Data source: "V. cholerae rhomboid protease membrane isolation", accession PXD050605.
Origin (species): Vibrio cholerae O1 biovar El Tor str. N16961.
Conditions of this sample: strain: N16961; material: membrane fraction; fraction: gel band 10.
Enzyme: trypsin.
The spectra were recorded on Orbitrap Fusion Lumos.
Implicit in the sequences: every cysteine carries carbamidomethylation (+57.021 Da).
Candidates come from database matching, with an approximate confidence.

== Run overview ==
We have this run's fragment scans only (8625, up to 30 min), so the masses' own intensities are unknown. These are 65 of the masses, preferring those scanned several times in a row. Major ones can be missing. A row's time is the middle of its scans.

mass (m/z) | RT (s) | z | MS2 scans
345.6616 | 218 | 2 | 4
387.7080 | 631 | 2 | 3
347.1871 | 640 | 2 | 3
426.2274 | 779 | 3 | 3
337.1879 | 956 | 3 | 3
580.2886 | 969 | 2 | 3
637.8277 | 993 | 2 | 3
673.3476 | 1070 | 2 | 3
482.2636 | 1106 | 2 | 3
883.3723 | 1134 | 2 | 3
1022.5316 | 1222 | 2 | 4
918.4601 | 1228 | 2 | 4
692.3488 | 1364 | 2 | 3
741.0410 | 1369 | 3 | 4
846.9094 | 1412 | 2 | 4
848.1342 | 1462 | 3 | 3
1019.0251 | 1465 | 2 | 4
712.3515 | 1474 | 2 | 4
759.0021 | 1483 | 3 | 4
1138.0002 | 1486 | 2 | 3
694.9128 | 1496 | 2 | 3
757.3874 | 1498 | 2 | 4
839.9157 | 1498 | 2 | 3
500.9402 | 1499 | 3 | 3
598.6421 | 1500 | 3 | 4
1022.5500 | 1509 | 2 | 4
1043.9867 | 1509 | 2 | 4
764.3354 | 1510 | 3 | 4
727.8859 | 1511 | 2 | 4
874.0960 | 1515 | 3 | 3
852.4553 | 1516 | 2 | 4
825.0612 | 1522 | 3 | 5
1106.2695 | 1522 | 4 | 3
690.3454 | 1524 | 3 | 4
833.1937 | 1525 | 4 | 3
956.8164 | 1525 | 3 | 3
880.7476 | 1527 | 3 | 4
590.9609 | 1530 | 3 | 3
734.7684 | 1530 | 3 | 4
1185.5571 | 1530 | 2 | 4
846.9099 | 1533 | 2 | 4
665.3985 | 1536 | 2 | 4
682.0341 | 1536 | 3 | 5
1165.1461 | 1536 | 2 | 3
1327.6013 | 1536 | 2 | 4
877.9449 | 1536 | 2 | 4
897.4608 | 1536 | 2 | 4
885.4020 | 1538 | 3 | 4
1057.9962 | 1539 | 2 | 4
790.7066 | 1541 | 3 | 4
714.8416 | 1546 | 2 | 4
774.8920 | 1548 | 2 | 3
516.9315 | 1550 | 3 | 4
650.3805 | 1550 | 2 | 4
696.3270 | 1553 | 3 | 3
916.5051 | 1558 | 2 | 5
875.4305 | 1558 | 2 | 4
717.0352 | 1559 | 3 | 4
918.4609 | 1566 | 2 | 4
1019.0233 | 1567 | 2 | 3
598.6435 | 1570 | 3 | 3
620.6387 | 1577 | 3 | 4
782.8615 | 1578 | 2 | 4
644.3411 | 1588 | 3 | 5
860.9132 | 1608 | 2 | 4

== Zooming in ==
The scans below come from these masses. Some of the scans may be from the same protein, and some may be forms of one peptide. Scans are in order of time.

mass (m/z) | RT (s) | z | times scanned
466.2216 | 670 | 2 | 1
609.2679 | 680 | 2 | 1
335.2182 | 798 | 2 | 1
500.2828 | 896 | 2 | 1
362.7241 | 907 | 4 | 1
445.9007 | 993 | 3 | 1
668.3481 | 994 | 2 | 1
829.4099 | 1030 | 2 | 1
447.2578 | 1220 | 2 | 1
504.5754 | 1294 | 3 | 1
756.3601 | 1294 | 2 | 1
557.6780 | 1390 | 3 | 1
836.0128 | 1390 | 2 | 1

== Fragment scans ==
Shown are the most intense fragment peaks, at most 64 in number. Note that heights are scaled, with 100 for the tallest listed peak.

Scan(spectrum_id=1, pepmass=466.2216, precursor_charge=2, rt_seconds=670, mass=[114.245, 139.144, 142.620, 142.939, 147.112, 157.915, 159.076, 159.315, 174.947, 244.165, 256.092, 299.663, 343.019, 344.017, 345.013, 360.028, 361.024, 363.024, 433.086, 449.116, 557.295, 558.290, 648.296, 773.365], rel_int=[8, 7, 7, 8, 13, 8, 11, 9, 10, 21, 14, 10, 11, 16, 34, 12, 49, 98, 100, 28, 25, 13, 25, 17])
Peptide: GTDTPSEPK
Confidence: very high
Source protein: DUF2897 domain-containing protein (VC_2154, Q9KQ50)
Peak assignments: 557.295 = y5; 244.165 = y2; 773.365 = y7; 256.092 = b3-H2O; 147.112 = y1; 159.076 = b2

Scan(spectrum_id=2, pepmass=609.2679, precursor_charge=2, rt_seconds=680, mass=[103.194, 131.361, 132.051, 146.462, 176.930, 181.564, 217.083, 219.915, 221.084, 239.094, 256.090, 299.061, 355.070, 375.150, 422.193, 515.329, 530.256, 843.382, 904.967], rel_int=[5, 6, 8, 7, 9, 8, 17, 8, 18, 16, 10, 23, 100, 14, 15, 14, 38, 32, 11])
Peptide: GTDTPSEPKDNG
Confidence: low
Source protein: DUF2897 domain-containing protein (VC_2154, Q9KQ50), if the peptide is right
Peak assignments: 530.256 = y5; 843.382 = y8; 422.193 = y8++; 375.150 = b4; 256.090 = b3-H2O

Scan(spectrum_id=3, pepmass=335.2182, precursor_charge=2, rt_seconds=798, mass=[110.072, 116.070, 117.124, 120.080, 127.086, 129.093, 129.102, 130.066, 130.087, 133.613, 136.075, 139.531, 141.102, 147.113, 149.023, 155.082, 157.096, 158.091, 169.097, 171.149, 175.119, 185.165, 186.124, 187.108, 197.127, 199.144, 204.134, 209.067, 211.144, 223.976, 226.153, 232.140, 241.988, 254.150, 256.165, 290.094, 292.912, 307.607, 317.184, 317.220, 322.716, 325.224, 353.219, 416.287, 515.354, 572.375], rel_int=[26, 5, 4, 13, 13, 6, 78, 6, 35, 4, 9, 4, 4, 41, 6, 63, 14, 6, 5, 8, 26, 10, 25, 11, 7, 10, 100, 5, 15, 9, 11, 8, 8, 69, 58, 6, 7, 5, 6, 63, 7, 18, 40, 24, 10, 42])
Peptide: PGVVIGK
Confidence: very high
Source protein: Small ribosomal subunit protein uS3 (rpsC, Q9KNZ0)
Peak assignments: 204.134 = y2; 129.102 = y1-H2O; 254.150 = b3; 317.220 = y3; 155.082 = b2; 256.165 = int GVV; 572.375 = y6; 147.113 = y1; 353.219 = b4; 130.087 = y1-NH3; 186.124 = y2-H2O; 416.287 = y4; 325.224 = a4; 157.096 = int GV; 127.086 = a2; 226.153 = a3; 187.108 = y2-NH3; 515.354 = y5; 199.144 = int VV; 171.149 = int VV-CO

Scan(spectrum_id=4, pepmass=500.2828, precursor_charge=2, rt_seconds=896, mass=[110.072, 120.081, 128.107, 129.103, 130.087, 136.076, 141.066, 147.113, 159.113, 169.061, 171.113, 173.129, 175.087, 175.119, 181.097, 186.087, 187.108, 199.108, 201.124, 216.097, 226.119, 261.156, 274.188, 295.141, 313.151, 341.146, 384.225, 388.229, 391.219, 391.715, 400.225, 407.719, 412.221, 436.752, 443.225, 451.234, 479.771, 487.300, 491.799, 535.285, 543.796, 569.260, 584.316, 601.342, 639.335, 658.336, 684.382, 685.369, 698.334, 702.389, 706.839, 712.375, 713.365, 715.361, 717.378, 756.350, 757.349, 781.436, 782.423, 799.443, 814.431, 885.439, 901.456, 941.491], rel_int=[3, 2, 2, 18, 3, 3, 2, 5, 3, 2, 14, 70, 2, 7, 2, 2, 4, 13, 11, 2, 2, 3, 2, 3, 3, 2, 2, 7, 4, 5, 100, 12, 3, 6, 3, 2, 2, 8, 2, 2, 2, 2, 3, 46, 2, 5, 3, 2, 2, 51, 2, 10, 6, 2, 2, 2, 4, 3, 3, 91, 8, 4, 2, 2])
Peptide: SIPTNVNVR
Confidence: very high
Source protein: Uncharacterized protein (VC_A0367, Q9KMI3)
Peak assignments: 400.225 = y7++; 799.443 = y7; 173.129 = a2; 702.389 = y6; 601.342 = y5; 171.113 = int PT-CO; 199.108 = int PT; 201.124 = b2; 487.300 = y4; 388.229 = y3; 175.119 = y1; 391.715 = y7-NH3++; 391.219 = y7-H2O++; 412.221 = int PTNV; 313.151 = int PTN; 684.382 = y6-H2O; 781.436 = y7-H2O; 782.423 = y7-NH3; 584.316 = y5-NH3; 295.141 = int PTN-H2O; 685.369 = y6-NH3; 181.097 = int PT-H2O; 274.188 = y2; 216.097 = int TN

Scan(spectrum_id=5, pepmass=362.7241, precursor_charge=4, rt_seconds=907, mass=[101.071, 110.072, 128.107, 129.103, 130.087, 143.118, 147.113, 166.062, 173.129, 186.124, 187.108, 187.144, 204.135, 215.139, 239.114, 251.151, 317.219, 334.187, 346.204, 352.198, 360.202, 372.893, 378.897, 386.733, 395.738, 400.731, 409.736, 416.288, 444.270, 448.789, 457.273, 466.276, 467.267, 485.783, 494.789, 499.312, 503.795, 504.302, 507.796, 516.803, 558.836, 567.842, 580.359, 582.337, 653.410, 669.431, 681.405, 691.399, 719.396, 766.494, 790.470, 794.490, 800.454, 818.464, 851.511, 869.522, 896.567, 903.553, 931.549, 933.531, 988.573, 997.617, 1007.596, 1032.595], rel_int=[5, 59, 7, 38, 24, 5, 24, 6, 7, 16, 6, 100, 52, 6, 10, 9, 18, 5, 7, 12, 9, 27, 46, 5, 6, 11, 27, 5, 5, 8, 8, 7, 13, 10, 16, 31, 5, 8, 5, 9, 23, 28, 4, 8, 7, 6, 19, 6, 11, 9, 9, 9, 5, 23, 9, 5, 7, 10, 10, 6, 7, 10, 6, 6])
Compared with scan 3, the neutral mass is about 778.45 Da heavier. Recurring here: that scan's y1, y2, y3 and y4. Shifted by that mass: that scan's b2 to 933.531 (b9 here), b3 to 1032.595 (b10 here).
Peptide: VTIHTARPGVVIGK
Confidence: very high
Source protein: Small ribosomal subunit protein uS3 (rpsC, Q9KNZ0)
Peak assignments: 187.144 = int TI-CO; 110.072 = immonium H; 204.135 = y2; 378.897 = y11+++; 129.103 = y1-H2O; 499.312 = y10++; 567.842 = y11++; 147.113 = y1; 130.087 = y1-NH3; 558.836 = y11-H2O++; 317.219 = y3; 186.124 = y2-H2O; 467.267 = b9++; 352.198 = int TIH; 997.617 = y10; 239.114 = int HT; 516.803 = b10++; 251.151 = int IH; 448.789 = y9++; 173.129 = a2; 896.567 = y9; 215.139 = int TI; 933.531 = b9; 187.108 = y2-NH3; 669.431 = y7; 1032.595 = b10; 416.288 = y4; 507.796 = b10-H2O++; 334.187 = int TIH-H2O

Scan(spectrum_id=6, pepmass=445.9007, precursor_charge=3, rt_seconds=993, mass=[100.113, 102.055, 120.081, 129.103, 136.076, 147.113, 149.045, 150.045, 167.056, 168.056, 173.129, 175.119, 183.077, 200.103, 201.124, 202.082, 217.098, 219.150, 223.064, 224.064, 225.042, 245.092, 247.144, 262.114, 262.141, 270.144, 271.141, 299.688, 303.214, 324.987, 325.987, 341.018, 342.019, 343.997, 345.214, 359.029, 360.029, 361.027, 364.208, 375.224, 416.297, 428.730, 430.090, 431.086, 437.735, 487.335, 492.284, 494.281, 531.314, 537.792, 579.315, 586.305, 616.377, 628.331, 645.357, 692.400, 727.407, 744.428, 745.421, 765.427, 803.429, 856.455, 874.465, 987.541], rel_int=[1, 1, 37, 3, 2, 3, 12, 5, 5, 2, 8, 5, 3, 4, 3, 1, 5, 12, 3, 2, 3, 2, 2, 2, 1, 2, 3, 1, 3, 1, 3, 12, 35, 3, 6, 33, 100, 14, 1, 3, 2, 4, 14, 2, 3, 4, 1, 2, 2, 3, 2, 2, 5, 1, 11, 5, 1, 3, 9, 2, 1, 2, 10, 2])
Peptide: FNSLEEEAIKR
Confidence: very high
Source protein: Uncharacterized protein (VC_A0367, Q9KMI3)
Peak assignments: 120.081 = immonium F; 874.465 = y7; 745.421 = y6; 616.377 = y5; 175.119 = y1; 428.730 = y7-H2O++; 487.335 = y4; 537.792 = y9++; 437.735 = y7++; 303.214 = y2; 245.092 = b2-NH3; 586.305 = y10-NH3++; 262.114 = b2; 856.455 = y7-H2O; 416.297 = y3; 987.541 = y8; 494.281 = y8++; 102.055 = immonium E; 727.407 = y6-H2O; 364.208 = y6-H2O++; 299.688 = y5-H2O++

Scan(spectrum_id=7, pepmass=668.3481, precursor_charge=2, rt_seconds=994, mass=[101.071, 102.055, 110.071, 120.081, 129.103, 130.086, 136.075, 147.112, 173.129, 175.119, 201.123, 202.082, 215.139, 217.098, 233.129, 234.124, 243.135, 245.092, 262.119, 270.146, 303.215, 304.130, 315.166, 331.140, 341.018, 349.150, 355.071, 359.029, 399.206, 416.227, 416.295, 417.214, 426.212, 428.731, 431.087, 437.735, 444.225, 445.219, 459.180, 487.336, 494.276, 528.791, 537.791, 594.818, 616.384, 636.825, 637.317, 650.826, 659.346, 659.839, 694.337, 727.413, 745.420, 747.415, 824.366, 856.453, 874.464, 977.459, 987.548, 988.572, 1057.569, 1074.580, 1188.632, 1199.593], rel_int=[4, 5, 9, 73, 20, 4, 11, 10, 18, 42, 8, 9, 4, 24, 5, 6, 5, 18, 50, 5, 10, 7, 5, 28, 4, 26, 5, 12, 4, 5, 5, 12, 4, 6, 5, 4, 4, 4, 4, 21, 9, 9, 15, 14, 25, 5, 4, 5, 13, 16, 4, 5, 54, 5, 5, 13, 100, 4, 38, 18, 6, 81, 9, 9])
The same neutral mass as scan 6, at another charge and at about the same time. The peaks in common include scan 6's y4, y5, y6, y7, y7++, y8, y8++ and y9++.
Peptide: FNSLEEEAIKR
Confidence: very high
Source protein: Uncharacterized protein (VC_A0367, Q9KMI3)
Peak assignments: 874.464 = y7; 1074.580 = y9; 120.081 = immonium F; 745.420 = y6; 262.119 = b2; 175.119 = y1; 987.548 = y8; 331.140 = b3-H2O; 349.150 = b3; 616.384 = y5; 487.336 = y4; 245.092 = b2-NH3; 173.129 = int SL-CO; 659.839 = prec-NH3++; 537.791 = y9++; 594.818 = y10++; 659.346 = prec-H2O++; 856.453 = y7-H2O; 303.215 = y2; 528.791 = y9-H2O++; 1188.632 = y10; 494.276 = y8++; 202.082 = int NS; 201.123 = int SL; 234.124 = a2; 428.731 = y7-H2O++; 416.295 = y3; 102.055 = immonium E; 727.413 = y6-H2O; 315.166 = int NSL; 243.135 = int LE; 437.735 = y7++; 215.139 = int LE-CO; 444.225 = b4-H2O

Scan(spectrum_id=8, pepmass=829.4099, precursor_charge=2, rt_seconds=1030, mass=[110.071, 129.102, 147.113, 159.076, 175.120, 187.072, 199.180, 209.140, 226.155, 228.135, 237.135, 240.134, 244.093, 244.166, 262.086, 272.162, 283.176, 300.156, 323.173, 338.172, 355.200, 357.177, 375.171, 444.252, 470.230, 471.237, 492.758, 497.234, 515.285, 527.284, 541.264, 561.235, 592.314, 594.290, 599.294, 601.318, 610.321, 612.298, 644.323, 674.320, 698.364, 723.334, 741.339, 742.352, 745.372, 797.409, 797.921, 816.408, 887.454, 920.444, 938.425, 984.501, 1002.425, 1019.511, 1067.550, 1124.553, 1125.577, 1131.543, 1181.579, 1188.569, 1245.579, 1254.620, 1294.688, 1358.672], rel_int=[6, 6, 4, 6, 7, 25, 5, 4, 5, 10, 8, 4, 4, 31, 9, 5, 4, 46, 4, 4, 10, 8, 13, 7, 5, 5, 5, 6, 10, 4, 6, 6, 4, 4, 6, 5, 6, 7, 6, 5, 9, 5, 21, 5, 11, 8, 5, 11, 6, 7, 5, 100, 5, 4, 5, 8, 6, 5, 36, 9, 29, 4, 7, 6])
Peptide: GEILGGM(ox)PAATEAAEPK
Confidence: very high
Source protein: Small ribosomal subunit protein uS3 (rpsC, Q9KNZ0)
Peak assignments: 984.501 = y10; 300.156 = b3; 1181.579 = y13-CH4SO; 244.166 = y2; 1245.579 = y13; 187.072 = b2; 375.171 = int LGGM(ox); 816.408 = y8; 745.372 = y7; 228.135 = int LGG; 515.285 = y5; 355.200 = y3-H2O; 1188.569 = y12; 262.086 = int GGM(ox); 797.409 = prec-CH4SO++; 444.252 = y4; 887.454 = y9; 644.323 = y6; 610.321 = b7-CH4SO; 1358.672 = y14; 129.102 = y1-H2O; 541.264 = int PAATEA; 159.076 = a2; 1131.543 = y11; 272.162 = a3; 226.155 = y2-H2O; 674.320 = b7; 492.758 = y10++; 147.113 = y1; 240.134 = int PAA; 527.284 = b6

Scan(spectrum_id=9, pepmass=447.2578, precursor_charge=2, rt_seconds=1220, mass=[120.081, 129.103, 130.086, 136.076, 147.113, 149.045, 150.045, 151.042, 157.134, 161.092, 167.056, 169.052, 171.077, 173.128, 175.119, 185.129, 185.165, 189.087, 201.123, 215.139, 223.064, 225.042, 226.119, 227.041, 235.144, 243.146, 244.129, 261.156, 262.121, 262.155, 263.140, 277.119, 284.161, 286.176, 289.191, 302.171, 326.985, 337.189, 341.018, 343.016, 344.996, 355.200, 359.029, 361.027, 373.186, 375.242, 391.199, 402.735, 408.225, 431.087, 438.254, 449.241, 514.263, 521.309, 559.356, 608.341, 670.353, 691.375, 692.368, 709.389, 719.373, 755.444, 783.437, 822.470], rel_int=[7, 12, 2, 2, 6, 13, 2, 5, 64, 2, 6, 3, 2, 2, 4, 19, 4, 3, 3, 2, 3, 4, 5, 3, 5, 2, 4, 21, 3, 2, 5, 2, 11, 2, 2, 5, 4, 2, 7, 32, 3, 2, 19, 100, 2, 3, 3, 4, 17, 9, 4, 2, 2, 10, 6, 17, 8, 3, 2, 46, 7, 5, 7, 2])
Peptide: ALTSLFNK
Confidence: very high
Source protein: Uncharacterized protein (VC_A0367, Q9KMI3)
Peak assignments: 157.134 = a2; 709.389 = y6; 261.156 = y2; 185.129 = b2; 408.225 = y3; 608.341 = y5; 129.103 = y1-H2O; 284.161 = int LTS-H2O; 521.309 = y4; 120.081 = immonium F; 147.113 = y1; 302.171 = int LTS; 244.129 = y2-NH3; 438.254 = prec-H2O++; 402.735 = y7-H2O++; 391.199 = y3-NH3; 189.087 = int TS; 201.123 = int SL; 691.375 = y6-H2O; 262.121 = int FN; 130.086 = y1-NH3; 355.200 = y6++; 286.176 = b3; 692.368 = y6-NH3; 822.470 = y7; 215.139 = int LT; 173.128 = int SL-CO; 161.092 = int TS-CO; 449.241 = int TSLF; 243.146 = y2-H2O; 171.077 = int TS-H2O

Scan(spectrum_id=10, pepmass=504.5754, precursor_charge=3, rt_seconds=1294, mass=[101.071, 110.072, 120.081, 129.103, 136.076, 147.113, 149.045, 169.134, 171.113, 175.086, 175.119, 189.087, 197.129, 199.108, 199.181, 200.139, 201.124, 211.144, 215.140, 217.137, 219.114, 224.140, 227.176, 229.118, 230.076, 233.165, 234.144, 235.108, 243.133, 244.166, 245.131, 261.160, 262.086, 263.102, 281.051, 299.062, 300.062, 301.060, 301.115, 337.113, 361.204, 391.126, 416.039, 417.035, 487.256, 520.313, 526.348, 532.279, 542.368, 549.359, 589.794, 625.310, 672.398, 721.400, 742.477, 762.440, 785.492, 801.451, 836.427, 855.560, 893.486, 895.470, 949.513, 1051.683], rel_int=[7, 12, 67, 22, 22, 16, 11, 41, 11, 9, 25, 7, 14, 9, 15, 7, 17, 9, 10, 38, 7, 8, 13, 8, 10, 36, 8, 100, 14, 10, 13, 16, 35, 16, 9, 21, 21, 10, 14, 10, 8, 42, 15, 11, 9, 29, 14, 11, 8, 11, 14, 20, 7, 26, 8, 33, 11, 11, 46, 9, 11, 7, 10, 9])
Peptide: DFADNLDGDFKVR
Confidence: very high
Source protein: Small ribosomal subunit protein uS3 (rpsC, Q9KNZ0)
Peak assignments: 235.108 = a2; 120.081 = immonium F; 836.427 = y7; 721.400 = y6; 175.119 = y1; 625.310 = y11++; 263.102 = b2; 589.794 = y10++; 301.115 = int ADN; 532.279 = y9++; 949.513 = y8; 361.204 = y6++

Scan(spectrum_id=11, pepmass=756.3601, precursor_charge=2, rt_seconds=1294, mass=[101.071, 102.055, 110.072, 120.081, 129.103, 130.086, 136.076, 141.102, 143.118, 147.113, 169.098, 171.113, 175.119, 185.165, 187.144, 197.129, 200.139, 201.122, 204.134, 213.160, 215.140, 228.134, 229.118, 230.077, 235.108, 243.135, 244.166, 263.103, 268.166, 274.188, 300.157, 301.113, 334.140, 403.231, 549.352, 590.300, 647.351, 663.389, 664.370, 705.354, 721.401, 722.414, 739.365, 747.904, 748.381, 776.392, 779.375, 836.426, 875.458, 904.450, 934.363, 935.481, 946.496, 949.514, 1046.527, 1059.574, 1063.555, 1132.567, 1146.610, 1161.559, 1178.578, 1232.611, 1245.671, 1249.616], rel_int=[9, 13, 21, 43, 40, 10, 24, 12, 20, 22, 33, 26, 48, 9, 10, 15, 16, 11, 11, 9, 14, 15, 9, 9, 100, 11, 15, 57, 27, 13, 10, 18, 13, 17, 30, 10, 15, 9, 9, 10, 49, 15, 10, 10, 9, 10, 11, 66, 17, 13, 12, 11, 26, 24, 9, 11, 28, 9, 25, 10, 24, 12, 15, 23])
The same neutral mass as scan 10, at another charge and at about the same time. The peaks in common include that scan's b2, y1, y6, y7 and y8.
Peptide: DFADNLDGDFKVR
Confidence: very high
Source protein: Small ribosomal subunit protein uS3 (rpsC, Q9KNZ0)
Peak assignments: 235.108 = a2; 836.426 = y7; 263.103 = b2; 721.401 = y6; 175.119 = y1; 120.081 = immonium F; 549.352 = y4; 1063.555 = y9; 949.514 = y8; 1178.578 = y10; 1249.616 = y11; 301.113 = int ADN; 200.139 = int NL-CO; 647.351 = y5-NH3; 228.134 = int NL; 274.188 = y2; 334.140 = b3; 201.122 = int LD-CO; 1161.559 = y10-NH3; 1046.527 = y9-NH3; 229.118 = int LD; 230.077 = int DN

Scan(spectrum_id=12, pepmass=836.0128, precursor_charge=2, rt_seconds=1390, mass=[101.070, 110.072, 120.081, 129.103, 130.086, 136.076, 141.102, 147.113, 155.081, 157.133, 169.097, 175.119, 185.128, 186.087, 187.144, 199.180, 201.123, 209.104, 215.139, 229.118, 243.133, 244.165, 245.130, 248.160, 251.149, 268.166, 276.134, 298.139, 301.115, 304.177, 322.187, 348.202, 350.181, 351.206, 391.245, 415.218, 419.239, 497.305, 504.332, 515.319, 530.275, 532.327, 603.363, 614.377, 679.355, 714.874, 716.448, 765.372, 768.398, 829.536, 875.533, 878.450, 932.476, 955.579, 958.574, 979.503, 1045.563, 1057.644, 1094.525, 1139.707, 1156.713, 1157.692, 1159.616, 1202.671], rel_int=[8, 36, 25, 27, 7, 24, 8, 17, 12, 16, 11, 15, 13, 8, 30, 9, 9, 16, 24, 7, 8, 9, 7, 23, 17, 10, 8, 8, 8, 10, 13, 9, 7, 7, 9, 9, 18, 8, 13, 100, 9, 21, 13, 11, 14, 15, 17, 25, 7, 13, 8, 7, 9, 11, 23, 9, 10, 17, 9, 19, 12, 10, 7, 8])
Peptide: APIHLALLEVVPGITK
Confidence: very high
Source protein: Uncharacterized protein (VC_A0367, Q9KMI3)
Peak assignments: 515.319 = y5; 110.072 = immonium H; 187.144 = int IT-CO; 129.103 = y1-H2O; 215.139 = int IT; 958.574 = b9; 248.160 = y2; 532.327 = b5; 1139.707 = y11; 419.239 = b4; 251.149 = int IH; 1057.644 = b10; 716.448 = b7; 147.113 = y1; 157.133 = int LA-CO; 185.128 = int LA; 322.187 = int HLA; 829.536 = b8; 603.363 = b6; 504.332 = a5; 1156.713 = b11; 155.081 = int PG; 169.097 = b2; 955.579 = y9; 268.166 = int PGI; 348.202 = int PIH; 201.123 = int EV-CO; 391.245 = a4; 243.133 = int LE; 497.305 = y5-H2O; 141.102 = a2; 130.086 = y1-NH3; 229.118 = int EV

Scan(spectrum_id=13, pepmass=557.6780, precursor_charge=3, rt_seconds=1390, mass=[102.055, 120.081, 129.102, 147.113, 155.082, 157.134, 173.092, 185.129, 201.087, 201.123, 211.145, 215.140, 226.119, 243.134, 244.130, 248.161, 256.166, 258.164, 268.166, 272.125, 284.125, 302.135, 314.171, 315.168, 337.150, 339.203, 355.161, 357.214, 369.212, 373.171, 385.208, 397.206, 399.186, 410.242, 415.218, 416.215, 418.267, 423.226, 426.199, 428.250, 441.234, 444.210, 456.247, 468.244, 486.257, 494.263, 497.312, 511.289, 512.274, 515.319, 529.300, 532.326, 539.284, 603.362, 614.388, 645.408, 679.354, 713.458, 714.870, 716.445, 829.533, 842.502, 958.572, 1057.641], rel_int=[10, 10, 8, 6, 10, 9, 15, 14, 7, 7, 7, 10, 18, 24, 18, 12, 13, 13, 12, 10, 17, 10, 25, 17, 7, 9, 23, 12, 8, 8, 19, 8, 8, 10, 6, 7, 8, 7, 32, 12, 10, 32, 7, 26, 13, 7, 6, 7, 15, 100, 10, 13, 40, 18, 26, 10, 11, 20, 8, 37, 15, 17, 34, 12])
The same neutral mass as scan 12, in a different charge state and at about the same time. Shared peaks include scan 12's b6, b7, b8, b9, b10, y1, y2 and y5.
Peptide: APIHLALLEVVPGITK
Confidence: very high
Source protein: Uncharacterized protein (VC_A0367, Q9KMI3)
Peak assignments: 515.319 = y5; 716.445 = b7; 958.572 = b9; 614.388 = y6; 713.458 = y7; 603.362 = b6; 842.502 = y8; 829.533 = b8; 532.326 = b5; 258.164 = y5++; 248.161 = y2; 268.166 = int PGI; 1057.641 = b10; 102.055 = immonium E; 645.408 = int PIHLAL; 129.102 = y1-H2O; 369.212 = int PGIT; 418.267 = y4; 201.123 = y4-NH3++; 497.312 = y5-H2O; 147.113 = y1

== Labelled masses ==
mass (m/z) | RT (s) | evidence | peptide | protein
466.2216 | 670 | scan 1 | GTDTPSEPK | DUF2897 domain-containing protein (Q9KQ50)
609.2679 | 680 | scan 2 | GTDTPSEPKDNG (uncertain) | DUF2897 domain-containing protein (Q9KQ50), if the peptide is right
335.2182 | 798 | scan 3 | PGVVIGK | rpsC
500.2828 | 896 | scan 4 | SIPTNVNVR | Uncharacterized protein (Q9KMI3)
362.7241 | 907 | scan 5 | VTIHTARPGVVIGK | rpsC
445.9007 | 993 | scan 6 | FNSLEEEAIKR | Uncharacterized protein (Q9KMI3)
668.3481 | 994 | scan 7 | FNSLEEEAIKR | Uncharacterized protein (Q9KMI3)
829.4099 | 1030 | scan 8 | GEILGGM(ox)PAATEAAEPK | rpsC
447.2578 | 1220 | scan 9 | ALTSLFNK | Uncharacterized protein (Q9KMI3)
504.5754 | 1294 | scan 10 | DFADNLDGDFKVR | rpsC
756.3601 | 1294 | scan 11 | DFADNLDGDFKVR | rpsC
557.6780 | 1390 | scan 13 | APIHLALLEVVPGITK | Uncharacterized protein (Q9KMI3)
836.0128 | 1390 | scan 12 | APIHLALLEVVPGITK | Uncharacterized protein (Q9KMI3)

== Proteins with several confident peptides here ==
- Scans 3, 5, 8, 10 and 11: 4 peptides of Small ribosomal subunit protein uS3 (rpsC, Q9KNZ0). These scans cover residues 28-40, 66-79 and 205-221 of its 233 residues.
- Scans 4, 6, 7, 9, 12 and 13: 4 peptides of Uncharacterized protein (VC_A0367, Q9KMI3). These scans cover residues 18-26, 124-139, 145-152 and 269-279 of its 340 residues.